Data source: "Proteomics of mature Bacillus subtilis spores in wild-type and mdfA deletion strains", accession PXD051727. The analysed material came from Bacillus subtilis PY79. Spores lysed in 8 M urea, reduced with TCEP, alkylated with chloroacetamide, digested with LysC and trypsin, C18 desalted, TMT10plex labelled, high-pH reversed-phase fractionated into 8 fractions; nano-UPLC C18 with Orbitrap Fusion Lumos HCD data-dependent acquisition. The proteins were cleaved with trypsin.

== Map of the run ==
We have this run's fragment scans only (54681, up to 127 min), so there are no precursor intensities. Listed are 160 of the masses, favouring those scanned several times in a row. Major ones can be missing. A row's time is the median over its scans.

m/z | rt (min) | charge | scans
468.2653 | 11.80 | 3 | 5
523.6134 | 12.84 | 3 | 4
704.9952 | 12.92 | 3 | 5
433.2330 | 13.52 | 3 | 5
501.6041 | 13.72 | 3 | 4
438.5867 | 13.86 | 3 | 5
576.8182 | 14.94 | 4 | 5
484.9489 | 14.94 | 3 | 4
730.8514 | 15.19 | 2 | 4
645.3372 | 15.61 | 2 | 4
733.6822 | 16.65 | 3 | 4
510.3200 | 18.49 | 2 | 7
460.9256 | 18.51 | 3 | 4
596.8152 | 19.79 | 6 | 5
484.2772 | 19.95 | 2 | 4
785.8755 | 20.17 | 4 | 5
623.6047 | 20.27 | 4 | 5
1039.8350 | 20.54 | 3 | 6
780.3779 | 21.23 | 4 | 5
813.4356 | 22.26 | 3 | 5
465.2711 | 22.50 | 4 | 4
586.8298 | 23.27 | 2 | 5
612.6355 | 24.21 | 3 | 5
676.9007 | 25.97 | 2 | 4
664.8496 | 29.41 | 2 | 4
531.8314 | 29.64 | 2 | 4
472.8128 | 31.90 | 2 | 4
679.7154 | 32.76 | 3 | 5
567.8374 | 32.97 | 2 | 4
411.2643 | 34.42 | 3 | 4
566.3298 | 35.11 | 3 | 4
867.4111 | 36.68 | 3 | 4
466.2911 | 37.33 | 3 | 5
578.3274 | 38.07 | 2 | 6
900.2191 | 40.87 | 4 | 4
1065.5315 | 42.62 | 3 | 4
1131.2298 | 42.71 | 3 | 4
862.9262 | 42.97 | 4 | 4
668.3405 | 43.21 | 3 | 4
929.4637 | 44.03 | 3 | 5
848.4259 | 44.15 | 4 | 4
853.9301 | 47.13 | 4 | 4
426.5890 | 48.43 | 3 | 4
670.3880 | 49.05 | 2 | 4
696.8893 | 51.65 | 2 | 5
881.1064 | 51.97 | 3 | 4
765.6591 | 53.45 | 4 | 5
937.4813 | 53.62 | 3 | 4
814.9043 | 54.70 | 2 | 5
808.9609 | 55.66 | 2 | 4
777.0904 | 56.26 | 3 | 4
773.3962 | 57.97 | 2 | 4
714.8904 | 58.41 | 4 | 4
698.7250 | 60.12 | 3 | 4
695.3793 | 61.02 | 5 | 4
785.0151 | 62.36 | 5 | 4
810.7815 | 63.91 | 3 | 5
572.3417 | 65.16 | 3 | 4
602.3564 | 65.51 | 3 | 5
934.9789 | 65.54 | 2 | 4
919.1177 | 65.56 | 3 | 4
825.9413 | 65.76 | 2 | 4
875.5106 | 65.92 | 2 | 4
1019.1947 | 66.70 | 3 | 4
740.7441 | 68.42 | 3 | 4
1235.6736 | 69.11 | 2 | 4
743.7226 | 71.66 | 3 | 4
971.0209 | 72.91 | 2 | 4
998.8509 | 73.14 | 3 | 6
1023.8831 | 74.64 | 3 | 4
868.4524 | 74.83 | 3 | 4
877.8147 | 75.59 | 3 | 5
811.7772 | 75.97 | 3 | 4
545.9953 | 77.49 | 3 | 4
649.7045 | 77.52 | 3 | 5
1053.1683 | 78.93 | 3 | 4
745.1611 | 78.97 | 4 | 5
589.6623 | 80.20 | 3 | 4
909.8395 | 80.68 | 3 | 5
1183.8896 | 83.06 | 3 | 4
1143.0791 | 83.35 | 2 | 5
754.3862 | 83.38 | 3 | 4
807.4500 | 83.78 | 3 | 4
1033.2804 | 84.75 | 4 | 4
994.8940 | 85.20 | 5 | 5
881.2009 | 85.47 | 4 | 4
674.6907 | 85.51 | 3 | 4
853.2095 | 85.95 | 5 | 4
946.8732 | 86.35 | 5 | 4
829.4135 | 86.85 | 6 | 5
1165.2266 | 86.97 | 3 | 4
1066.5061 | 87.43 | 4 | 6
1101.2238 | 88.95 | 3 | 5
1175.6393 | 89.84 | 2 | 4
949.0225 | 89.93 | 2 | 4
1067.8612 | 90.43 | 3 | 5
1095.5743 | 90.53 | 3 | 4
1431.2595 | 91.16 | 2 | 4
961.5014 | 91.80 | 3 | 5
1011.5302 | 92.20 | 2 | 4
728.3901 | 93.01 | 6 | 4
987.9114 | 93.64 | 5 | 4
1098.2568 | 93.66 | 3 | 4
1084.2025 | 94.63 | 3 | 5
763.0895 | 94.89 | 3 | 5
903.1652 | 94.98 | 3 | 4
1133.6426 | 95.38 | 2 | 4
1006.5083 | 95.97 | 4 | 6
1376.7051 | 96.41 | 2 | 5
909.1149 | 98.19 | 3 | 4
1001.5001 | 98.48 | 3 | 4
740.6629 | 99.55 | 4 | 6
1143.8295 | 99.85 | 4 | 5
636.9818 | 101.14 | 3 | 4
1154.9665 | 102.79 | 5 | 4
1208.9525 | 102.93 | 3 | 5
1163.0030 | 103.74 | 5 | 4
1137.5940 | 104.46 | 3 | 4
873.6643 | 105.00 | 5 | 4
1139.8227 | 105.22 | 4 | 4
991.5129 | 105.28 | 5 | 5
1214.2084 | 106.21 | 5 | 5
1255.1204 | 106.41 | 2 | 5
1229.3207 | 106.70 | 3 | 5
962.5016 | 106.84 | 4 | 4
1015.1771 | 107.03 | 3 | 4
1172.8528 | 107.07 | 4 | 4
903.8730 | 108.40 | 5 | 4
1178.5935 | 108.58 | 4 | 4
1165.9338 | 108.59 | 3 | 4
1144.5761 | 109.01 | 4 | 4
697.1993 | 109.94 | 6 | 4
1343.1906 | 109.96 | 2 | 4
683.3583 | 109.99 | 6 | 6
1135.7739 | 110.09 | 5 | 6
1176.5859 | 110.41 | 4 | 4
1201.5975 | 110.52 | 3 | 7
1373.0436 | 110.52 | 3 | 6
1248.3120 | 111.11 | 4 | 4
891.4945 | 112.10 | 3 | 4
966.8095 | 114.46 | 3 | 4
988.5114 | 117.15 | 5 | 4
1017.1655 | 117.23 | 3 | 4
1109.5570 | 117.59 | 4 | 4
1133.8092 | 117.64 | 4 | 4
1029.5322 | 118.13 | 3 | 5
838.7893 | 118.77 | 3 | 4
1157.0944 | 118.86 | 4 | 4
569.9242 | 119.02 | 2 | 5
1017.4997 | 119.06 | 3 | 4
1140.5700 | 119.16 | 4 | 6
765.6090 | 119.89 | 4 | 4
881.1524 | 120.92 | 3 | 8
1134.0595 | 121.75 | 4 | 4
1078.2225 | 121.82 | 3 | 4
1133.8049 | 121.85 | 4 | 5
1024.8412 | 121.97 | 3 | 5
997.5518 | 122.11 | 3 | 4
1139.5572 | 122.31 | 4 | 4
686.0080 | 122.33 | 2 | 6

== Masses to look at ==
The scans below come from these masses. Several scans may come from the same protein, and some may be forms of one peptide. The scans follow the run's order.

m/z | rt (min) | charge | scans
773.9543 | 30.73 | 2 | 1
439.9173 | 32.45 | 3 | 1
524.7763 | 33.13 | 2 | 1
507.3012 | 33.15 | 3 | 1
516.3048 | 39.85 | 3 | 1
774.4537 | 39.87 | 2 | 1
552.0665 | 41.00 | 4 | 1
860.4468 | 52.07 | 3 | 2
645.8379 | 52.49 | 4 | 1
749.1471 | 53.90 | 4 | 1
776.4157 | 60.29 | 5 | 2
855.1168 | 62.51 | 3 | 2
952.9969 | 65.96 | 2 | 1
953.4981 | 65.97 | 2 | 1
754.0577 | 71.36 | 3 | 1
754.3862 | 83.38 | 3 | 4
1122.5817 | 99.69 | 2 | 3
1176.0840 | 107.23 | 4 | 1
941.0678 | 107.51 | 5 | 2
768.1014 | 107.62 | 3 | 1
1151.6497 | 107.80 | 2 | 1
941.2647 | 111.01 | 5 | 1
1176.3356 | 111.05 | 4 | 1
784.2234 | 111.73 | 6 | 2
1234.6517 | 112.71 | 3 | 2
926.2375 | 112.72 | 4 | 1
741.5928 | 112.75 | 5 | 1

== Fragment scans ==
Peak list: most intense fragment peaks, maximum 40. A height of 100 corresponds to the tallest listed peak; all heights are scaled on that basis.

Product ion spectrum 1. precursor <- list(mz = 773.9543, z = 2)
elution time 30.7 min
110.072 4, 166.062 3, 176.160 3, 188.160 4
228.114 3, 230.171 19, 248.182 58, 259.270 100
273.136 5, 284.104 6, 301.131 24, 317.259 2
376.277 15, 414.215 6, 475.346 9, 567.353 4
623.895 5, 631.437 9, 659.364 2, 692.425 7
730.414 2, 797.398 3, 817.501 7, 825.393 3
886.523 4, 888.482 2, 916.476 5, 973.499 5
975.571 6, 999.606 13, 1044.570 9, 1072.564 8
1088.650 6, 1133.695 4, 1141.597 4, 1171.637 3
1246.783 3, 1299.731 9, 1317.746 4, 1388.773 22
Assigned peaks:
376.277,y1
475.346,y2
631.437,y4
817.501,y6
730.414,b4
916.476,b6
973.499,b7
1072.564,b8
1171.637,b9
886.523,y7-H2O
999.606,y8-H2O
888.482,a6
1044.570,a8
110.072,imm H
230.171,cleaved tag
Putative IDs:
1) [TMT6plex]-YHLSGEGVVK[TMT6plex], very strong, 99%
Protein: Enolase (eno, P37869)

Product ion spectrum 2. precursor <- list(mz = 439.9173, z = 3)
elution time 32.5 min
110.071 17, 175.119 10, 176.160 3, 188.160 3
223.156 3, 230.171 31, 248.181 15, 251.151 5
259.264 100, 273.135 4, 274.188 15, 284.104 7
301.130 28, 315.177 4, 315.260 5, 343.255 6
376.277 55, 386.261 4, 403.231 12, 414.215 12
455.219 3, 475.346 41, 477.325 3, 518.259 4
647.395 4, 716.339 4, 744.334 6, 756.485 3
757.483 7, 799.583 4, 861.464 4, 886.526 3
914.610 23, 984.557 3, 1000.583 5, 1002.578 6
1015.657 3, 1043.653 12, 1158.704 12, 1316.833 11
Compared with scan 1, the neutral mass is about 229.16 Da lighter. Shared peaks include that scan's y1 and y2. Moved by the same mass: scan 1's b7 to 744.334.
Assigned peaks:
376.277,y1
475.346,y2
301.130,b2
414.215,b3
744.334,b7
886.526,y7-H2O
1000.583,y8-NH3
273.135,a2
716.339,a7
110.071,imm H
230.171,cleaved tag
Putative IDs:
1) YHLSGEGVVK[TMT6plex], very strong, 99%
Protein: Enolase (eno, P37869)

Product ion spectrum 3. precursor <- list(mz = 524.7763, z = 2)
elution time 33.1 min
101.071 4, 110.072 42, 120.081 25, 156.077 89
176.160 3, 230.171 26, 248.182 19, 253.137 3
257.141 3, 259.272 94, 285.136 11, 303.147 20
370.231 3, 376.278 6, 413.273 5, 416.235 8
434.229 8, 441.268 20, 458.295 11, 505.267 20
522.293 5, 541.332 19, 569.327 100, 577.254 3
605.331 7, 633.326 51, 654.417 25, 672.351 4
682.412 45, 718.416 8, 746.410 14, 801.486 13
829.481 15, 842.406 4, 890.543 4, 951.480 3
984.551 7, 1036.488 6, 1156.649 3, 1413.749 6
Assigned peaks:
156.077,y1
303.147,y2
416.235,y3
672.351,y6
434.229,b2
505.267,b3
633.326,b4
746.410,b5
285.136,y2-H2O
370.231,b2-CH4SO
441.268,b3-CH4SO
569.327,b4-CH4SO
682.412,b5-CH4SO
829.481,b6-CH4SO
605.331,a4
718.416,a5
101.071,imm Q
110.072,imm H
120.081,imm F
230.171,cleaved tag
Putative IDs:
1) [TMT6plex]-M[Oxidation]GAQIFH, very strong, 99%
Protein: Enolase (eno, P37869)

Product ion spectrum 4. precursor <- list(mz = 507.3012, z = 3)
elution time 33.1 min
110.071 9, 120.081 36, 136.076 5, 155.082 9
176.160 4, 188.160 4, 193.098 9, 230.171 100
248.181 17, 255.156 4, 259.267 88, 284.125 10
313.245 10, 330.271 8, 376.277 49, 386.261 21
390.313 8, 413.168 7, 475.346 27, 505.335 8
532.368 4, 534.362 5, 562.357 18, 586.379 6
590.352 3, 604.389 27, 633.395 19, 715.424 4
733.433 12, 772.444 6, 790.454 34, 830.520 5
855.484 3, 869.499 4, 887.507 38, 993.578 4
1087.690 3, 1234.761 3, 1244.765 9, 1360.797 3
Assigned peaks:
376.277,y1
475.346,y2
604.389,y3
733.433,y4
790.454,y5
887.507,y6
1244.765,y7
633.395,b4
586.379,y3-H2O
715.424,y4-H2O
772.444,y5-H2O
869.499,y6-H2O
155.082,internal PG
284.125,internal PGE
413.168,internal PGEE
505.335,internal FK[TMT6plex]
562.357,internal GFK[TMT6plex]
120.081,imm F
230.171,cleaved tag
Putative IDs:
1) AGFK[TMT6plex]PGEEVK[TMT6plex], very strong, 99%
Protein: Enolase (eno, P37869)

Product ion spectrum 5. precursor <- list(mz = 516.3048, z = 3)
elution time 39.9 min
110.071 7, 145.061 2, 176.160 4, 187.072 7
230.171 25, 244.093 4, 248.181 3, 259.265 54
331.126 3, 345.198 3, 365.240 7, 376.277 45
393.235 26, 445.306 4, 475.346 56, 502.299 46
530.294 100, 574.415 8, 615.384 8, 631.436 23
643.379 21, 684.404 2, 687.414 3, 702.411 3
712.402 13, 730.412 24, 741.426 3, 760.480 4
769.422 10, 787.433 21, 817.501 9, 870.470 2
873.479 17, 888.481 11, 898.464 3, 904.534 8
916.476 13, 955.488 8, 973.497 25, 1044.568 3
The same neutral mass as scan 1, in a different charge state, but 9 min later. Recurring here: that scan's b4, b6, b7, y1, y2, y4 and y6.
Assigned peaks:
376.277,y1
475.346,y2
574.415,y3
631.436,y4
760.480,y5
817.501,y6
904.534,y7
393.235,b1
530.294,b2
643.379,b3
730.412,b4
787.433,b5
916.476,b6
973.497,b7
712.402,b4-H2O
769.422,b5-H2O
898.464,b6-H2O
955.488,b7-H2O
365.240,a1
502.299,a2
615.384,a3
702.411,a4
888.481,a6
145.061,internal SG
187.072,internal GE
244.093,internal GEG
331.126,internal SGEG
110.071,imm H
230.171,cleaved tag
Putative IDs:
1) [TMT6plex]-YHLSGEGVVK[TMT6plex], very strong, 99%
Protein: Enolase (eno, P37869)

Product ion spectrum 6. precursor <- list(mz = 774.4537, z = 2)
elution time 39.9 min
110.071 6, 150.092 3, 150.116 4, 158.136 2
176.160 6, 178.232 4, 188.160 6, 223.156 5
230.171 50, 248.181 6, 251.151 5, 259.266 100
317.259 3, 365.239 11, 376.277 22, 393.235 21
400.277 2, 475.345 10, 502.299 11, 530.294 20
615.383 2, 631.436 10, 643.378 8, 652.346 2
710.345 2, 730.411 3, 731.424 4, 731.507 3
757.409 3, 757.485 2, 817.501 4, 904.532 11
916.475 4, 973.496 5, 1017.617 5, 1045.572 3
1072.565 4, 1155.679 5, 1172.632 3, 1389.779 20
Assigned peaks:
376.277,y1
475.345,y2
631.436,y4
817.501,y6
904.532,y7
1017.617,y8
393.235,b1
530.294,b2
643.378,b3
730.411,b4
916.475,b6
973.496,b7
1072.565,b8
365.239,a1
502.299,a2
615.383,a3
110.071,imm H
230.171,cleaved tag
Putative IDs:
1) [TMT6plex]-YHLSGEGVVK[TMT6plex] as its M+1 isotope, very strong, 99%
Protein: Enolase (eno, P37869)

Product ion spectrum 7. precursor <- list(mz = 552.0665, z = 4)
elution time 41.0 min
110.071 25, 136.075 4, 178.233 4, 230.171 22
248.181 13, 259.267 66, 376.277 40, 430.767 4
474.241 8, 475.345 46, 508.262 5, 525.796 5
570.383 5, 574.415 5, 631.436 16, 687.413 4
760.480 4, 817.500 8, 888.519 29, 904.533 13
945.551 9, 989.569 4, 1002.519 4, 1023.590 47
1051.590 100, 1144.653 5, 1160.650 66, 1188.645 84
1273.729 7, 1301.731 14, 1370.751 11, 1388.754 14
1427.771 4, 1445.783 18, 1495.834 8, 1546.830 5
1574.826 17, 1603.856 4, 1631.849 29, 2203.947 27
Relative to scan 1, the neutral mass is about 658.34 Da heavier. The peaks in common include that scan's y1, y2, y4 and y6. Shifted by that mass: that scan's b4 to 1388.754 (b8 here), b6 to 1574.826 (b10 here), b7 to 1631.849 (b11 here).
Assigned peaks:
376.277,y1
475.345,y2
574.415,y3
631.436,y4
760.480,y5
817.500,y6
904.533,y7
474.241,b2
888.519,b4
1051.590,b5
1188.645,b6
1301.731,b7
1388.754,b8
1445.783,b9
1574.826,b10
1631.849,b11
1370.751,b8-H2O
1427.771,b9-H2O
1023.590,a5
1160.650,a6
1273.729,a7
1546.830,a10
1603.856,a11
110.071,imm H
136.075,imm Y
230.171,cleaved tag
Putative IDs:
1) [TMT6plex]-EDGK[TMT6plex]YHLSGEGVVK[TMT6plex], very strong, 99%
Protein: Enolase (eno, P37869)

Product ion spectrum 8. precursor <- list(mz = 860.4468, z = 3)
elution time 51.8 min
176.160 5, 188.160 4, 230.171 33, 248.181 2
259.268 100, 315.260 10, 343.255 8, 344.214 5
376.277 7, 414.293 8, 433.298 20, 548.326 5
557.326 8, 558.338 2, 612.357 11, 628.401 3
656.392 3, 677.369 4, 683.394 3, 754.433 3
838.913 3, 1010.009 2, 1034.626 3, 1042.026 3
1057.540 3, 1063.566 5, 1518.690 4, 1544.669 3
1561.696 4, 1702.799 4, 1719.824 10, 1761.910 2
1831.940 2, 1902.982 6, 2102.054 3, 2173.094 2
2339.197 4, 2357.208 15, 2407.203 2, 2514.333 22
Assigned peaks:
376.277,y1
433.298,y2
548.326,y3
677.369,y4
1034.626,y5
1761.910,y11
1010.009,y14(2+)
343.255,b1
414.293,b2
1902.982,b13
2102.054,y15-CH4SO
2173.094,y16-CH4SO
612.357,b4-CH4SO
683.394,b5-CH4SO
754.433,b6-CH4SO
1057.540,b9-CH4SO
315.260,a1
230.171,cleaved tag
Putative IDs:
1) [TMT6plex]-LAM[Oxidation]DAASSEFYNK[TMT6plex]EDGK[TMT6plex], very strong, 99%
Protein: Enolase (eno, P37869)

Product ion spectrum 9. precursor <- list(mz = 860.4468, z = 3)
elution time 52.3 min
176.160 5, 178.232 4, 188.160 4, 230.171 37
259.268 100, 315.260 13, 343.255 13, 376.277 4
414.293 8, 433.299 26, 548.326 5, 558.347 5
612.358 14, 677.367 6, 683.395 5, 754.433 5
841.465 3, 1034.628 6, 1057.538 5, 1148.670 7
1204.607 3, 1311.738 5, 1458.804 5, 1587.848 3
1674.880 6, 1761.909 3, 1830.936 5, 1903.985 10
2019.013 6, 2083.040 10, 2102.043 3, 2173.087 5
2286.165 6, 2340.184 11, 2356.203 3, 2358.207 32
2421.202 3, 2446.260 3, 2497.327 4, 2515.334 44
Same precursor as scan 8. The peaks in common include scan 8's b1, b2, y1, y2, y3, y4, y5 and y11.
Assigned peaks:
376.277,y1
433.299,y2
548.326,y3
677.367,y4
1034.628,y5
1148.670,y6
1311.738,y7
1458.804,y8
1587.848,y9
1674.880,y10
1761.909,y11
1903.985,y13
2019.013,y14
343.255,b1
414.293,b2
2102.043,y15-CH4SO
2173.087,y16-CH4SO
612.358,b4-CH4SO
683.395,b5-CH4SO
754.433,b6-CH4SO
841.465,b7-CH4SO
1057.538,b9-CH4SO
1204.607,b10-CH4SO
2083.040,b15-CH4SO
315.260,a1
230.171,cleaved tag
Putative IDs:
1) [TMT6plex]-LAM[Oxidation]DAASSEFYNK[TMT6plex]EDGK[TMT6plex], very strong, 99%
Protein: Enolase (eno, P37869)

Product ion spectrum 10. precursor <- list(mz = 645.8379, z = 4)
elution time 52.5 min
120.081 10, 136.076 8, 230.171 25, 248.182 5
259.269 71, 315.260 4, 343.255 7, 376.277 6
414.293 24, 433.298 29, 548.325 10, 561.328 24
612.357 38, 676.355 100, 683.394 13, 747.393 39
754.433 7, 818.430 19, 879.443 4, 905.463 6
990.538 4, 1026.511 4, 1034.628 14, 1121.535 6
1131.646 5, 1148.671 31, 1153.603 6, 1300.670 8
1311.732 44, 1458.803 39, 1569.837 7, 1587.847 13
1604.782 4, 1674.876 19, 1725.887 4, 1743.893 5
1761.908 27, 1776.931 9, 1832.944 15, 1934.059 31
Assigned peaks:
376.277,y1
433.298,y2
548.325,y3
1034.628,y5
1148.671,y6
1311.732,y7
1458.803,y8
1587.847,y9
1674.876,y10
1761.908,y11
1832.944,y12
343.255,b1
414.293,b2
561.328,b3
676.355,b4
747.393,b5
818.430,b6
905.463,b7
1121.535,b9
1131.646,y6-NH3
1569.837,y9-H2O
1743.893,y11-H2O
612.357,b4-CH4SO
683.394,b5-CH4SO
754.433,b6-CH4SO
315.260,a1
120.081,imm F
136.076,imm Y
230.171,cleaved tag
Putative IDs:
1) [TMT6plex]-LAM[Oxidation]DAASSEFYNK[TMT6plex]EDGK[TMT6plex] as its M+1 isotope, very strong, 99%
Protein: Enolase (eno, P37869)

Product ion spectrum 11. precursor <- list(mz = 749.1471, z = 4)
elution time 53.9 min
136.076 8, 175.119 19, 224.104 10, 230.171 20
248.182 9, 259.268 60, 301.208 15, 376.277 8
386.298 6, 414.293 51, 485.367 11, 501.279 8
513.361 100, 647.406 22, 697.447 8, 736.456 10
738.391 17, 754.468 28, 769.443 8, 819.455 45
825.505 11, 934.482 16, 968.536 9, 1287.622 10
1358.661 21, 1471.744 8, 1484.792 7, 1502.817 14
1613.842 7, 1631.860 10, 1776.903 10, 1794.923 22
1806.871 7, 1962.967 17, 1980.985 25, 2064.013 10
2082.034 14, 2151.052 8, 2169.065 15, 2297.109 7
Assigned peaks:
175.119,y1
647.406,y3
819.455,y5
934.482,y6
1502.817,y11
1631.860,y12
1794.923,y13
1980.985,y15
2082.034,y16
2169.065,y17
2297.109,y19
301.208,b1
414.293,b2
513.361,b3
697.447,b5
754.468,b6
825.505,b7
1613.842,y12-H2O
1776.903,y13-H2O
1962.967,y15-H2O
2064.013,y16-H2O
2151.052,y17-H2O
736.456,b6-H2O
386.298,a2
485.367,a3
136.076,imm Y
230.171,cleaved tag
Putative IDs:
1) [TMT6plex]-ALVPSGASTGEYEAVELRDGDK[TMT6plex]DR, very strong, 99%
Protein: Enolase (eno, P37869)

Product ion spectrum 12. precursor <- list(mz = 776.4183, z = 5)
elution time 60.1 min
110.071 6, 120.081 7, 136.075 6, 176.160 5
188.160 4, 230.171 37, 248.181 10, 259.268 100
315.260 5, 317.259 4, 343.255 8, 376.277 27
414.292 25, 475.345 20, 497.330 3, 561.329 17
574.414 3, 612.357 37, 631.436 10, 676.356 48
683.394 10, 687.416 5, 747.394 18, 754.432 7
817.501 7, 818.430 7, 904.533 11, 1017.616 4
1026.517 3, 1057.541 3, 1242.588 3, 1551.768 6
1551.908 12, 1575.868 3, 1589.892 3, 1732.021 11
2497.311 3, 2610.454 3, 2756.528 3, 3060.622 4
Against scan 8, this peptide measures about 1298.74 Da heavier. Shared peaks include that scan's b1, b2 and y1. Moved by the same mass: that scan's y2 to 1732.021 (y12 here), y11 to 3060.622 (y21 here).
Assigned peaks:
376.277,y1
475.345,y2
574.414,y3
631.436,y4
817.501,y6
904.533,y7
1017.616,y8
1732.021,y12
2610.454,y17
3060.622,y21
343.255,b1
414.292,b2
561.329,b3
676.356,b4
747.394,b5
818.430,b6
497.330,b3-CH4SO
612.357,b4-CH4SO
683.394,b5-CH4SO
754.432,b6-CH4SO
1057.541,b9-CH4SO
2497.311,b17-CH4SO
315.260,a1
110.071,imm H
120.081,imm F
136.075,imm Y
230.171,cleaved tag
Putative IDs:
1) [TMT6plex]-LAM[Oxidation]DAASSEFYNK[TMT6plex]EDGK[TMT6plex]YHLSGEGVVK[TMT6plex], very strong, 99%
Protein: Enolase (eno, P37869)

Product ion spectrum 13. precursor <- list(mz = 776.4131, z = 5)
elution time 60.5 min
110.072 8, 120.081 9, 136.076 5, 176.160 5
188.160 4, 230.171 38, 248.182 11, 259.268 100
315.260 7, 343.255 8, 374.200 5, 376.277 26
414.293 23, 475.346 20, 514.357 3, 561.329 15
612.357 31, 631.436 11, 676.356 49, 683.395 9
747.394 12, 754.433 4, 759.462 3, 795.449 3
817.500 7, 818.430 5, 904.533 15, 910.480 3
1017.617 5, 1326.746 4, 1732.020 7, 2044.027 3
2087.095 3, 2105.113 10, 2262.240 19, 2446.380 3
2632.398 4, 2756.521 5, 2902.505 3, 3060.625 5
The same precursor as scan 12 and at about the same time. Recurring here: scan 12's y1, y2, y4, y6, y7, y8, y12 and y21.
Assigned peaks:
376.277,y1
475.346,y2
631.436,y4
817.500,y6
904.533,y7
1017.617,y8
1732.020,y12
3060.625,y21
343.255,b1
414.293,b2
561.329,b3
676.356,b4
747.394,b5
818.430,b6
612.357,b4-CH4SO
683.395,b5-CH4SO
754.433,b6-CH4SO
315.260,a1
110.072,imm H
120.081,imm F
136.076,imm Y
230.171,cleaved tag
Putative IDs:
1) [TMT6plex]-LAM[Oxidation]DAASSEFYNK[TMT6plex]EDGK[TMT6plex]YHLSGEGVVK[TMT6plex], very strong, 99%
Protein: Enolase (eno, P37869)

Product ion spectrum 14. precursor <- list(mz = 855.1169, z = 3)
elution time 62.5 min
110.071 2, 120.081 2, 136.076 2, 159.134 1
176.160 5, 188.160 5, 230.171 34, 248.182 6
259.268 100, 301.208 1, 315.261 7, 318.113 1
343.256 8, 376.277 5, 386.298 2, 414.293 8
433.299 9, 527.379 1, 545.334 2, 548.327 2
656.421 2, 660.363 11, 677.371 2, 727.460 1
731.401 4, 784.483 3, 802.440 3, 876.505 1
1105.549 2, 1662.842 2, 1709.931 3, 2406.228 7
Compared with scan 8, this peptide measures about 15.99 Da lighter. The peaks in common include scan 8's b1, b2, y1, y2, y3 and y4.
Assigned peaks:
376.277,y1
433.299,y2
548.327,y3
677.371,y4
343.256,b1
414.293,b2
545.334,b3
660.363,b4
731.401,b5
802.440,b6
1105.549,b9
315.261,a1
386.298,a2
318.113,internal AMD
120.081,imm F
136.076,imm Y
230.171,cleaved tag
Putative IDs:
1) [TMT6plex]-LAMDAASSEFYNK[TMT6plex]EDGK[TMT6plex], very strong, 99%
Protein: Enolase (eno, P37869)

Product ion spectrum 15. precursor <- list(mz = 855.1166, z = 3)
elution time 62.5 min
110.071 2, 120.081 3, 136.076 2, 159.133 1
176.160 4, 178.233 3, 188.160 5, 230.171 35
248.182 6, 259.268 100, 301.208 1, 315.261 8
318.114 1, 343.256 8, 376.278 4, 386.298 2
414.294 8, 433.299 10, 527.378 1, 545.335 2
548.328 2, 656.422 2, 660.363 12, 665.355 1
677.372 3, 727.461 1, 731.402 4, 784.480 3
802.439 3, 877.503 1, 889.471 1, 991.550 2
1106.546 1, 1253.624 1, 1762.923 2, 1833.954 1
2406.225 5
The same precursor as scan 14 and at about the same time. Shared peaks include scan 14's b3, b4, b5, b6, y1, y2, y3 and y4.
Assigned peaks:
376.278,y1
433.299,y2
548.328,y3
677.372,y4
343.256,b1
414.294,b2
545.335,b3
660.363,b4
731.402,b5
802.439,b6
889.471,b7
315.261,a1
386.298,a2
318.114,internal AMD
120.081,imm F
136.076,imm Y
230.171,cleaved tag
Putative IDs:
1) [TMT6plex]-LAMDAASSEFYNK[TMT6plex]EDGK[TMT6plex], very strong, 99%
Protein: Enolase (eno, P37869)

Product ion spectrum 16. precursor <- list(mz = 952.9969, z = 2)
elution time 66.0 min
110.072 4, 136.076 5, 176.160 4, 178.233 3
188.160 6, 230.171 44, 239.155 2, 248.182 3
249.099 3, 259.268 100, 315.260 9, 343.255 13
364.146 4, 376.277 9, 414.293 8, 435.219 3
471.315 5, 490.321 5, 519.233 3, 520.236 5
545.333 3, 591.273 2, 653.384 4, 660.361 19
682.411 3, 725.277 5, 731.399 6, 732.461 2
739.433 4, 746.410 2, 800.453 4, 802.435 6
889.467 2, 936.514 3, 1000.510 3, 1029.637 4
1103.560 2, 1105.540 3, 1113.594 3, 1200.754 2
Relative to scan 15, the neutral mass is about 658.35 Da lighter. The peaks in common include that scan's b1, b2, b3, b4, b5, b6, b7 and y1.
Assigned peaks:
376.277,y1
490.321,y2
653.384,y3
800.453,y4
1103.560,y7
343.255,b1
414.293,b2
545.333,b3
660.361,b4
731.399,b5
802.435,b6
889.467,b7
1105.540,b9
315.260,a1
136.076,imm Y
230.171,cleaved tag
Putative IDs:
1) [TMT6plex]-LAMDAASSEFYNK[TMT6plex], very strong, 99%
Protein: Enolase (eno, P37869)

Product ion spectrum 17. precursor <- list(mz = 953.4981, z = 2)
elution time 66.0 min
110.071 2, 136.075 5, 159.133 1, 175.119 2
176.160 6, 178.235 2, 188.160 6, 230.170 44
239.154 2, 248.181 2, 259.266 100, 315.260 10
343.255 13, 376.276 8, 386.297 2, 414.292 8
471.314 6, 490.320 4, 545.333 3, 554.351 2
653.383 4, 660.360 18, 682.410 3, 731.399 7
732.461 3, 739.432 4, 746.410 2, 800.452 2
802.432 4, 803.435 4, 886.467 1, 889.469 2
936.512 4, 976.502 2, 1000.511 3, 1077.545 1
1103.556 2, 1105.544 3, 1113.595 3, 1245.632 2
Assigned peaks:
376.276,y1
490.320,y2
653.383,y3
800.452,y4
1103.556,y7
1245.632,y9
343.255,b1
414.292,b2
545.333,b3
660.360,b4
731.399,b5
802.432,b6
889.469,b7
976.502,b8
1105.544,b9
315.260,a1
386.297,a2
1077.545,a9
136.075,imm Y
230.170,cleaved tag
803.435,b6+i
Putative IDs:
1) [TMT6plex]-LAMDAASSEFYNK[TMT6plex] as its M+1 isotope, very strong, 99%
Protein: Enolase (eno, P37869)

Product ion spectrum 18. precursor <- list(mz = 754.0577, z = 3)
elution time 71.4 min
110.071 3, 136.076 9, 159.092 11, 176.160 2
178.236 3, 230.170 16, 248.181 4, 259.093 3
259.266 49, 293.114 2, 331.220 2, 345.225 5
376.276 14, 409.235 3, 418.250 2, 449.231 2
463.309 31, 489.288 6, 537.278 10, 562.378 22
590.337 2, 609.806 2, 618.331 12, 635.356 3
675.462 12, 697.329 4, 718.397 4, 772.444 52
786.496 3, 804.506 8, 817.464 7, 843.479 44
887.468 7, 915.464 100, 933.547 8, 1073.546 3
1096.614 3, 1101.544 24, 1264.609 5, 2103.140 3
Assigned peaks:
376.276,y1
463.309,y2
562.378,y3
675.462,y4
804.506,y5
933.547,y6
1096.614,y7
331.220,b1
418.250,b2
489.288,b3
618.331,b4
786.496,y5-H2O
590.337,a4
136.076,imm Y
159.092,imm W
230.170,cleaved tag
Putative IDs:
1) [TMT6plex]-TSAEM[Oxidation]VNWYEELVSK[TMT6plex], very strong, 99%
Protein: a variant or close relative of Enolase (eno, P37869)

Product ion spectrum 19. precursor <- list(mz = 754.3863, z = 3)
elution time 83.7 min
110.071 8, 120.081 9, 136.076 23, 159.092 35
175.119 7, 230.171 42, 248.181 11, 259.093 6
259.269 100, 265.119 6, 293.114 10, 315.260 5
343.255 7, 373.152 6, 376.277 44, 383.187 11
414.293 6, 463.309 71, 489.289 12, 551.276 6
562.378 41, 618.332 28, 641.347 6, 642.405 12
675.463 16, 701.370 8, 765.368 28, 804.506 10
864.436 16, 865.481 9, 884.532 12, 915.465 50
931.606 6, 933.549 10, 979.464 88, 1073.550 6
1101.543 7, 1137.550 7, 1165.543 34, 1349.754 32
Assigned peaks:
376.277,y1
463.309,y2
562.378,y3
675.463,y4
804.506,y5
933.549,y6
489.289,b3
618.332,b4
765.368,b5
864.436,b6
979.464,b7
1165.543,b8
701.370,b5-CH4SO
915.465,b7-CH4SO
1101.543,b8-CH4SO
1137.550,a8
259.093,internal EE
265.119,internal YE-CO
293.114,internal YE
136.076,imm Y
159.092,imm W
230.171,cleaved tag
Putative IDs:
1) [TMT6plex]-TSAEM[Oxidation]VDWYEELVSK[TMT6plex], very strong, 99%
Protein: Enolase (eno, P37869)

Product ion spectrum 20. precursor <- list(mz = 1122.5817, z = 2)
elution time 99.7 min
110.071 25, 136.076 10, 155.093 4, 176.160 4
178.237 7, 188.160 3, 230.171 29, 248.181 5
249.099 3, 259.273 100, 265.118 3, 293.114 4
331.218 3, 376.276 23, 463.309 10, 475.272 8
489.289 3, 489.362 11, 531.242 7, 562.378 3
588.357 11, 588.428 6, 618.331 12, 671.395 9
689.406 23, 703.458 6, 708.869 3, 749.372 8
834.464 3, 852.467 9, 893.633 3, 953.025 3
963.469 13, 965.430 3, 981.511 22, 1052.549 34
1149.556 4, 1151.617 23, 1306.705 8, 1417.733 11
Compared with scan 18, this peptide measures about 16.00 Da lighter. Shared peaks include scan 18's b1, b3, b4, y1, y2 and y3.
Assigned peaks:
376.276,y1
463.309,y2
562.378,y3
331.218,b1
489.289,b3
618.331,b4
749.372,b5
136.076,imm Y
230.171,cleaved tag
Putative IDs:
1) [TMT6plex]-TSAEMVNWYEELVSK[TMT6plex], strong, 90%
Protein: a variant or close relative of Enolase (eno, P37869)

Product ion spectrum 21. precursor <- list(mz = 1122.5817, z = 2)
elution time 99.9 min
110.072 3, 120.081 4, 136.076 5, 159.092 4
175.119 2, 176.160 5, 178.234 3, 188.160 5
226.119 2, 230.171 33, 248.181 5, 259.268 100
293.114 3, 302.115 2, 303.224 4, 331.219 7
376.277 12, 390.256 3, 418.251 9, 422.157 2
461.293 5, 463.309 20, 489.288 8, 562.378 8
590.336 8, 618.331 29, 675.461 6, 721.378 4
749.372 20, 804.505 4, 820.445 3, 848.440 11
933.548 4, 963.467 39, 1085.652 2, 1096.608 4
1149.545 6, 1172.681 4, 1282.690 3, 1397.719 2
Same precursor as scan 20 and at about the same time. The peaks in common include scan 20's b1, b3, b4, b5, y1, y2 and y3.
Assigned peaks:
376.277,y1
463.309,y2
562.378,y3
675.461,y4
804.505,y5
933.548,y6
1096.608,y7
1282.690,y8
331.219,b1
418.251,b2
489.288,b3
618.331,b4
749.372,b5
848.440,b6
303.224,a1
390.256,a2
461.293,a3
590.336,a4
721.378,a5
820.445,a6
293.114,internal YE
422.157,internal YEE
136.076,imm Y
159.092,imm W
230.171,cleaved tag
Putative IDs:
1) [TMT6plex]-TSAEMVNWYEELVSK[TMT6plex], very strong, 99%
Protein: a variant or close relative of Enolase (eno, P37869)

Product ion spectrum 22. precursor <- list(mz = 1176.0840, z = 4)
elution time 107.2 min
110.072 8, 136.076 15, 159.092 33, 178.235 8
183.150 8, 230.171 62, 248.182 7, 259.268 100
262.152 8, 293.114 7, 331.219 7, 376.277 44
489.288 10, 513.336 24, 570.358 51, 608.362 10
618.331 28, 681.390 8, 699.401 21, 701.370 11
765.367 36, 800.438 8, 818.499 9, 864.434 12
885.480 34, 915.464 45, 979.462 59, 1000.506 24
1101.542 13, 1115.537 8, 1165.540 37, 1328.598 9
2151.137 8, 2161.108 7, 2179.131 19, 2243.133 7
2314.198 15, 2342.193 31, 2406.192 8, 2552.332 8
Compared with scan 19, the neutral mass is about 2440.17 Da heavier. Recurring here: scan 19's b3, b4, b5, b6, b7, b8 and y1.
Assigned peaks:
376.277,y1
513.336,y2
570.358,y3
699.401,y4
885.480,y5
1000.506,y6
331.219,b1
489.288,b3
618.331,b4
765.367,b5
864.434,b6
979.462,b7
1165.540,b8
1328.598,b9
2243.133,b15
2406.192,b16
681.390,y4-H2O
701.370,b5-CH4SO
800.438,b6-CH4SO
915.464,b7-CH4SO
1101.542,b8-CH4SO
2179.131,b15-CH4SO
2342.193,b16-CH4SO
2552.332,b18-CH4SO
293.114,internal YE
608.362,internal SK[TMT6plex]Y
110.072,imm H
136.076,imm Y
159.092,imm W
230.171,cleaved tag
Putative IDs:
1) [TMT6plex]-TSAEM[Oxidation]VDWYEELVSK[TMT6plex]YPIISIEDGLDENDWEGHK[TMT6plex], strong, 90%
Protein: Enolase (eno, P37869)

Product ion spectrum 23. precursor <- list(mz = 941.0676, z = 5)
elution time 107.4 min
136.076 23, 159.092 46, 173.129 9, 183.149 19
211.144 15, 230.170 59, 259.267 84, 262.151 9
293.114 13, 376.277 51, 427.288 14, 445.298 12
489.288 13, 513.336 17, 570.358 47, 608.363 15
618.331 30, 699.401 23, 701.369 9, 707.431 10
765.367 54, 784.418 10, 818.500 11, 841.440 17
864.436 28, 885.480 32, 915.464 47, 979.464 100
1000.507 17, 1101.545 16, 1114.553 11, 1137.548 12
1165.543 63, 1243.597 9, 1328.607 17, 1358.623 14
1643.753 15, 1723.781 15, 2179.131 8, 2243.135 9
Same neutral mass as scan 22, in a different charge state and at about the same time. Shared peaks include that scan's b9, b15, y1, y2, y3, y4, y5 and y6.
Assigned peaks:
376.277,y1
513.336,y2
570.358,y3
699.401,y4
885.480,y5
1000.507,y6
1114.553,y7
1243.597,y8
1358.623,y9
1643.753,y12
489.288,b3
618.331,b4
765.367,b5
864.436,b6
979.464,b7
1165.543,b8
1328.607,b9
2243.135,b15
701.369,b5-CH4SO
915.464,b7-CH4SO
1101.545,b8-CH4SO
2179.131,b15-CH4SO
1137.548,a8
183.149,internal PI-CO
211.144,internal PI
293.114,internal YE
427.288,internal SK[TMT6plex]-H2O
445.298,internal SK[TMT6plex]
608.363,internal SK[TMT6plex]Y
707.431,internal VSK[TMT6plex]Y
136.076,imm Y
159.092,imm W
230.170,cleaved tag
Putative IDs:
1) [TMT6plex]-TSAEM[Oxidation]VDWYEELVSK[TMT6plex]YPIISIEDGLDENDWEGHK[TMT6plex], very strong, 99%
Protein: Enolase (eno, P37869)

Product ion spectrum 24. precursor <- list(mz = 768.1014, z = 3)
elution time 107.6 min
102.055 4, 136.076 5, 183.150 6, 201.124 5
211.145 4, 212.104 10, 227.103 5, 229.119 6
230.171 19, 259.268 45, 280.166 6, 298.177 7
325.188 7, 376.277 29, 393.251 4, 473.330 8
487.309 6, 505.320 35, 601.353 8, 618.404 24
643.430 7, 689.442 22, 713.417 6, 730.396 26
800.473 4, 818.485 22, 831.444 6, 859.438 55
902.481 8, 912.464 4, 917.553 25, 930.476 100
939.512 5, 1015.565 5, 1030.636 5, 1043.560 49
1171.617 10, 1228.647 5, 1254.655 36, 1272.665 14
Assigned peaks:
376.277,y1
505.320,y2
618.404,y3
689.442,y4
818.485,y5
917.553,y6
1030.636,y7
487.309,b3
601.353,b4
730.396,b5
859.438,b6
930.476,b7
1043.560,b8
1171.617,b9
1272.665,b10
800.473,y5-H2O
912.464,b7-H2O
1254.655,b10-H2O
831.444,a6
902.481,a7
1015.565,a8
201.124,internal VE-CO
229.119,internal VE
102.055,imm E
230.171,cleaved tag
Putative IDs:
1) [TMT6plex]-LGSNEEALQTIVEAIEK[TMT6plex], very strong, 99%
Protein: Enolase (eno, P37869)

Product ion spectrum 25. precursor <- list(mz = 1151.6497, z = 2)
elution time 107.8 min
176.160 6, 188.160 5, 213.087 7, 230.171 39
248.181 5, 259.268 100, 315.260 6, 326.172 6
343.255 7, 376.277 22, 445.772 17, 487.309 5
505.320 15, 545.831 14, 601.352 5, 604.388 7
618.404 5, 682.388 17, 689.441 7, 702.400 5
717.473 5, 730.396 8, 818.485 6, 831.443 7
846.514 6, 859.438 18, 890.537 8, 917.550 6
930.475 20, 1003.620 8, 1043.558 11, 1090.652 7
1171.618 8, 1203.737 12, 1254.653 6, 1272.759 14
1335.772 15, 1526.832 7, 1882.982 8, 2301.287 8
Same neutral mass as scan 24, at another charge and at about the same time. The peaks in common include scan 24's b8, b9, y1, y2, y3, y4, y5 and y6.
Assigned peaks:
376.277,y1
505.320,y2
618.404,y3
689.441,y4
818.485,y5
917.550,y6
343.255,b1
487.309,b3
601.352,b4
730.396,b5
859.438,b6
930.475,b7
1043.558,b8
1171.618,b9
1254.653,b10-H2O
315.260,a1
702.400,a5
831.443,a6
230.171,cleaved tag
Putative IDs:
1) [TMT6plex]-LGSNEEALQTIVEAIEK[TMT6plex], very strong, 99%
Protein: Enolase (eno, P37869)

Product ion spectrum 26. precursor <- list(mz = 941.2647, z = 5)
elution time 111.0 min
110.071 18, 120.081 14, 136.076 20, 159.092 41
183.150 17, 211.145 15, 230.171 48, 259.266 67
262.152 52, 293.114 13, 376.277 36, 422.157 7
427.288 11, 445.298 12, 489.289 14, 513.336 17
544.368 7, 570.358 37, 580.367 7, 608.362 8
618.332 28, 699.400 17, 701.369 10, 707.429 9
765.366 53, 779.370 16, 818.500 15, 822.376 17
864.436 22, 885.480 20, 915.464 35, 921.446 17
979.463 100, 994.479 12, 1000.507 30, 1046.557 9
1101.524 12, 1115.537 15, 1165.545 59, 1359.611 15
Compared with scan 18, this peptide measures about 2442.14 Da heavier. Shared peaks include scan 18's b3, b4 and y1.
Assigned peaks:
376.277,y1
513.336,y2
570.358,y3
699.400,y4
885.480,y5
1000.507,y6
1115.537,y7
1359.611,y9
489.289,b3
618.332,b4
765.366,b5
864.436,b6
979.463,b7
1165.545,b8
701.369,b5-CH4SO
915.464,b7-CH4SO
183.150,internal PI-CO
211.145,internal PI
293.114,internal YE
422.157,internal YEE
427.288,internal SK[TMT6plex]-H2O
445.298,internal SK[TMT6plex]
544.368,internal VSK[TMT6plex]
608.362,internal SK[TMT6plex]Y
707.429,internal VSK[TMT6plex]Y
110.071,imm H
136.076,imm Y
159.092,imm W
230.171,cleaved tag
Putative IDs:
1) [TMT6plex]-TSAEM[Oxidation]VN[Deamidated]WYEELVSK[TMT6plex]YPIISIEDGLDEN[Deamidated]DWEGHK[TMT6plex], strong, 90%
Protein: a variant or close relative of Enolase (eno, P37869)

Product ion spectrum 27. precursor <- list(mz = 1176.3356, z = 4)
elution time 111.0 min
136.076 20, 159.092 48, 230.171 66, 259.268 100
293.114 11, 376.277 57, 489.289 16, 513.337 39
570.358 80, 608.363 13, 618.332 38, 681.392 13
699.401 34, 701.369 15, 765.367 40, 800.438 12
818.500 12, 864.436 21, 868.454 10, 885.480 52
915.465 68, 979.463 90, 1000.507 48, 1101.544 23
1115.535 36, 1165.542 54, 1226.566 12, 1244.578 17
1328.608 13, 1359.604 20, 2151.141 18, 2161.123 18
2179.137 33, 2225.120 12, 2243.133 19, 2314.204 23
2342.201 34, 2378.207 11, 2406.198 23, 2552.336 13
The same neutral mass as scan 26, in a different charge state and at about the same time. Shared peaks include scan 26's y1, y2, y3, y4, y5, y6, y7 and y9.
Assigned peaks:
376.277,y1
513.337,y2
570.358,y3
699.401,y4
885.480,y5
1000.507,y6
1115.535,y7
1244.578,y8
1359.604,y9
489.289,b3
618.332,b4
765.367,b5
864.436,b6
979.463,b7
1165.542,b8
1328.608,b9
2243.133,b15
2406.198,b16
681.392,y4-H2O
868.454,y5-NH3
1226.566,y8-H2O
701.369,b5-CH4SO
800.438,b6-CH4SO
915.465,b7-CH4SO
1101.544,b8-CH4SO
2179.137,b15-CH4SO
2225.120,b15-H2O
2342.201,b16-CH4SO
2552.336,b18-CH4SO
2378.207,a16
293.114,internal YE
608.363,internal SK[TMT6plex]Y
136.076,imm Y
159.092,imm W
230.171,cleaved tag
Putative IDs:
1) [TMT6plex]-TSAEM[Oxidation]VN[Deamidated]WYEELVSK[TMT6plex]YPIISIEDGLDEN[Deamidated]DWEGHK[TMT6plex], very strong, 99%
Protein: a variant or close relative of Enolase (eno, P37869)

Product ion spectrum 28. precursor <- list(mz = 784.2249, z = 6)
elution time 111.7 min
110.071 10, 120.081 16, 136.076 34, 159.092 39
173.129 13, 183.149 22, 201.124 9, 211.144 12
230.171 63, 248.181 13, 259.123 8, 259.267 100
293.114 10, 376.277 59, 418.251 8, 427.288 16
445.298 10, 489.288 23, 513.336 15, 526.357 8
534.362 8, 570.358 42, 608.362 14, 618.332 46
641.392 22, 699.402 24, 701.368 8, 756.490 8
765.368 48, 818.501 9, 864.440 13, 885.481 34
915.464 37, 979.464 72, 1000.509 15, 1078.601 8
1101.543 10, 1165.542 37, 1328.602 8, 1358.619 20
Against scan 26, this peptide measures about 1.98 Da lighter. The peaks in common include scan 26's b5, b6, y1, y2, y3, y4, y5 and y6.
Assigned peaks:
376.277,y1
513.336,y2
570.358,y3
699.402,y4
885.481,y5
1000.509,y6
1358.619,y9
418.251,b2
489.288,b3
618.332,b4
765.368,b5
864.440,b6
701.368,b5-CH4SO
173.129,internal IS-CO
183.149,internal PI-CO
201.124,internal IS
211.144,internal PI
293.114,internal YE
427.288,internal SK[TMT6plex]-H2O
445.298,internal SK[TMT6plex]
608.362,internal SK[TMT6plex]Y
110.071,imm H
136.076,imm Y
159.092,imm W
230.171,cleaved tag
Putative IDs:
1) [TMT6plex]-TSAEM[Oxidation]VNWYEELVSK[TMT6plex]YPIISIEDGLDENDWEGHK[TMT6plex], strong, 90%
Protein: a variant or close relative of Enolase (eno, P37869)

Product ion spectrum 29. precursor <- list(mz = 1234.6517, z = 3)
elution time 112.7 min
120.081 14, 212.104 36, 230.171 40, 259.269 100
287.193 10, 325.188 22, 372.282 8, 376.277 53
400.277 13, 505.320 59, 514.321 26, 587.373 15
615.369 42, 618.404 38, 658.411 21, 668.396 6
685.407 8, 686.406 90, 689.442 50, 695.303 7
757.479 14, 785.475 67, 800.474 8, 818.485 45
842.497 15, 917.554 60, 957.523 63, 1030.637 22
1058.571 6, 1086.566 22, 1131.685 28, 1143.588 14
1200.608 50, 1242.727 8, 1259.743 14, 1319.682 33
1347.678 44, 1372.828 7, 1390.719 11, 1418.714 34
Relative to scan 25, the neutral mass is about 1399.65 Da heavier. Recurring here: that scan's y1, y2, y3, y4, y5 and y6.
Assigned peaks:
376.277,y1
505.320,y2
618.404,y3
689.442,y4
818.485,y5
917.554,y6
1030.637,y7
1131.685,y8
1259.743,y9
1372.828,y10
287.193,b1
400.277,b2
514.321,b3
615.369,b4
686.406,b5
785.475,b6
842.497,b7
957.523,b8
1086.566,b9
1143.588,b10
1200.608,b11
1347.678,b12
1418.714,b13
800.474,y5-H2O
1242.727,y9-NH3
668.396,b5-H2O
372.282,a2
587.373,a4
658.411,a5
757.479,a6
1058.571,a9
1319.682,a12
1390.719,a13
212.104,internal PN
325.188,internal PNL
120.081,imm F
230.171,cleaved tag
Putative IDs:
1) [TMT6plex]-GLNTAVGDEGGFAPNLGSNEEALQTIVEAIEK[TMT6plex], very strong, 99%
Protein: Enolase (eno, P37869)

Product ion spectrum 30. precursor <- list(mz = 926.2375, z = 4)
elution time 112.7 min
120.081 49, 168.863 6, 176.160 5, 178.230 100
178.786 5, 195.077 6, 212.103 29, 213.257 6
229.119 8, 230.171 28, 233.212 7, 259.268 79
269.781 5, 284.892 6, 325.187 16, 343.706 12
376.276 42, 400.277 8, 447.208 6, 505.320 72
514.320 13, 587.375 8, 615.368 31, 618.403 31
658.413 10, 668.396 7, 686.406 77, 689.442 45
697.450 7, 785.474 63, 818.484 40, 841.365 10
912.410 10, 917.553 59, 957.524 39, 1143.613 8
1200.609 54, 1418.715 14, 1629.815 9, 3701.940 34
The same neutral mass as scan 29, in a different charge state and at about the same time. Shared peaks include that scan's b11, b13, y1, y2, y3, y4, y5 and y6.
Assigned peaks:
376.276,y1
505.320,y2
618.403,y3
689.442,y4
818.484,y5
917.553,y6
400.277,b2
514.320,b3
615.368,b4
686.406,b5
785.474,b6
957.524,b8
1200.609,b11
1418.715,b13
1629.815,b15
668.396,b5-H2O
587.375,a4
658.413,a5
3701.940,precursor
212.103,internal PN
229.119,internal VE
325.187,internal PNL
120.081,imm F
230.171,cleaved tag
Putative IDs:
1) [TMT6plex]-GLNTAVGDEGGFAPNLGSNEEALQTIVEAIEK[TMT6plex], strong, 90%
Protein: Enolase (eno, P37869)

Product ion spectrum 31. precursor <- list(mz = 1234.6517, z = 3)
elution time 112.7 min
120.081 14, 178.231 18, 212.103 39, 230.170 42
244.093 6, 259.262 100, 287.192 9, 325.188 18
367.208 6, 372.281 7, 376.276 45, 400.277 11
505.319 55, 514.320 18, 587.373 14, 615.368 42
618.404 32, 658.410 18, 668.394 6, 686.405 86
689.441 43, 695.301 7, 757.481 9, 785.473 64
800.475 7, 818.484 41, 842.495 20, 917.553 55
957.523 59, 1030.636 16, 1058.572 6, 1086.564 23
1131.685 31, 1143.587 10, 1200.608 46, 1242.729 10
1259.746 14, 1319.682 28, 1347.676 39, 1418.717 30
Same precursor as scan 29 and at about the same time. The peaks in common include scan 29's y2, y3, y4, y5, y6, y7, y8 and y9.
Assigned peaks:
376.276,y1
505.319,y2
618.404,y3
689.441,y4
818.484,y5
917.553,y6
1030.636,y7
1131.685,y8
1259.746,y9
287.192,b1
400.277,b2
514.320,b3
615.368,b4
686.405,b5
785.473,b6
842.495,b7
957.523,b8
1086.564,b9
1143.587,b10
1200.608,b11
1347.676,b12
1418.717,b13
800.475,y5-H2O
668.394,b5-H2O
372.281,a2
587.373,a4
658.410,a5
757.481,a6
1058.572,a9
1319.682,a12
212.103,internal PN
244.093,internal NE
325.188,internal PNL
120.081,imm F
230.170,cleaved tag
Putative IDs:
1) [TMT6plex]-GLNTAVGDEGGFAPNLGSNEEALQTIVEAIEK[TMT6plex], very strong, 99%
Protein: Enolase (eno, P37869)

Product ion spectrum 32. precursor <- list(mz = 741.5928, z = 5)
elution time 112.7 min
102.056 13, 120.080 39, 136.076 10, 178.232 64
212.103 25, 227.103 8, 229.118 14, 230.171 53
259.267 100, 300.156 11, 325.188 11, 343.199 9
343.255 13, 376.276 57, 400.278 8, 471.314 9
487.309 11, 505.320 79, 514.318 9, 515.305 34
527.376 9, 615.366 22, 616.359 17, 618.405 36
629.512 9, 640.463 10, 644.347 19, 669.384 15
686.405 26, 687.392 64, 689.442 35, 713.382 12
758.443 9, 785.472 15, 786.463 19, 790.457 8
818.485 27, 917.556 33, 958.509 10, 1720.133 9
Assigned peaks:
376.276,y1
505.320,y2
618.405,y3
689.442,y4
818.485,y5
917.556,y6
400.278,b2
515.305,b3
616.359,b4
687.392,b5
786.463,b6
958.509,b8
669.384,b5-H2O
487.309,a3
212.103,internal PN
229.118,internal LN[Deamidated]
300.156,internal VEA
325.188,internal PNL
343.199,internal LQT
102.056,imm E
120.080,imm F
230.171,cleaved tag
Putative IDs:
1) [TMT6plex]-GLN[Deamidated]TAVGDEGGFAPNLGSNEEALQTIVEAIEK[TMT6plex] as its M+1 isotope, moderate, 75%
2) [TMT6plex]-GLNTAVGDEGGFAPNLGSNEEALQTIVEAIEK[TMT6plex] as its M+2 isotope, very weak, 15%
The extra dalton could be deamidation or an isotope peak.
Protein: Enolase (eno, P37869)

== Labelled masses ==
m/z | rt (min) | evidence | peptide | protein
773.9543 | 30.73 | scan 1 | [TMT6plex]-YHLSGEGVVK[TMT6plex] | eno
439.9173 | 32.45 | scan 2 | YHLSGEGVVK[TMT6plex] | eno
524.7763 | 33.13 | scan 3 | [TMT6plex]-M[Oxidation]GAQIFH | eno
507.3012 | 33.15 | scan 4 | AGFK[TMT6plex]PGEEVK[TMT6plex] | eno
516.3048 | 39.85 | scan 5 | [TMT6plex]-YHLSGEGVVK[TMT6plex] | eno
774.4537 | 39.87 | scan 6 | [TMT6plex]-YHLSGEGVVK[TMT6plex] as its M+1 isotope | eno
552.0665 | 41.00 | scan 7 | [TMT6plex]-EDGK[TMT6plex]YHLSGEGVVK[TMT6plex] | eno
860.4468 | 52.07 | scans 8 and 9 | [TMT6plex]-LAM[Oxidation]DAASSEFYNK[TMT6plex]EDGK[TMT6plex] | eno
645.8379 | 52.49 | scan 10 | [TMT6plex]-LAM[Oxidation]DAASSEFYNK[TMT6plex]EDGK[TMT6plex] as its M+1 isotope | eno
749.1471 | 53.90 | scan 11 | [TMT6plex]-ALVPSGASTGEYEAVELRDGDK[TMT6plex]DR | eno
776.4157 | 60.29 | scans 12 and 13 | [TMT6plex]-LAM[Oxidation]DAASSEFYNK[TMT6plex]EDGK[TMT6plex]YHLSGEGVVK[TMT6plex] | eno
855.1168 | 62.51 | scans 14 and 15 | [TMT6plex]-LAMDAASSEFYNK[TMT6plex]EDGK[TMT6plex] | eno
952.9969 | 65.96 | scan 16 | [TMT6plex]-LAMDAASSEFYNK[TMT6plex] | eno
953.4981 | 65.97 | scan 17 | [TMT6plex]-LAMDAASSEFYNK[TMT6plex] as its M+1 isotope | eno
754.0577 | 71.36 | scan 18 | [TMT6plex]-TSAEM[Oxidation]VNWYEELVSK[TMT6plex] | a variant or close relative of eno
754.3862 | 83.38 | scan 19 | [TMT6plex]-TSAEM[Oxidation]VDWYEELVSK[TMT6plex] | eno
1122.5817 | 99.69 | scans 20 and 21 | [TMT6plex]-TSAEMVNWYEELVSK[TMT6plex] | a variant or close relative of eno
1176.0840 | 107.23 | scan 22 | [TMT6plex]-TSAEM[Oxidation]VDWYEELVSK[TMT6plex]YPIISIEDGLDENDWEGHK[TMT6plex] | eno
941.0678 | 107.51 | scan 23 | [TMT6plex]-TSAEM[Oxidation]VDWYEELVSK[TMT6plex]YPIISIEDGLDENDWEGHK[TMT6plex] | eno
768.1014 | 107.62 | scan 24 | [TMT6plex]-LGSNEEALQTIVEAIEK[TMT6plex] | eno
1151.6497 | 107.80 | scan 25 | [TMT6plex]-LGSNEEALQTIVEAIEK[TMT6plex] | eno
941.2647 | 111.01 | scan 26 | [TMT6plex]-TSAEM[Oxidation]VN[Deamidated]WYEELVSK[TMT6plex]YPIISIEDGLDEN[Deamidated]DWEGHK[TMT6plex] | a variant or close relative of eno
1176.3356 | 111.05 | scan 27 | [TMT6plex]-TSAEM[Oxidation]VN[Deamidated]WYEELVSK[TMT6plex]YPIISIEDGLDEN[Deamidated]DWEGHK[TMT6plex] | a variant or close relative of eno
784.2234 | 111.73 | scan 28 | [TMT6plex]-TSAEM[Oxidation]VNWYEELVSK[TMT6plex]YPIISIEDGLDENDWEGHK[TMT6plex] | a variant or close relative of eno
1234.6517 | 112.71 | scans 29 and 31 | [TMT6plex]-GLNTAVGDEGGFAPNLGSNEEALQTIVEAIEK[TMT6plex] | eno
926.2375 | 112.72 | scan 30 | [TMT6plex]-GLNTAVGDEGGFAPNLGSNEEALQTIVEAIEK[TMT6plex] | eno
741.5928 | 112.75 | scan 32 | [TMT6plex]-GLN[Deamidated]TAVGDEGGFAPNLGSNEEALQTIVEAIEK[TMT6plex] as its M+1 isotope (uncertain) | eno

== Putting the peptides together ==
- Scans 1, 2, 3, 4, 5, 6, 7, 8, 9, 10, 11, 12, 13, 14, 15, 16, 17, 18, 19, 20, 21, 22, 23, 24, 25, 26, 27, 28, 29, 30, 31 and 32: 14 peptides of Enolase (eno, P37869) or of its close relatives.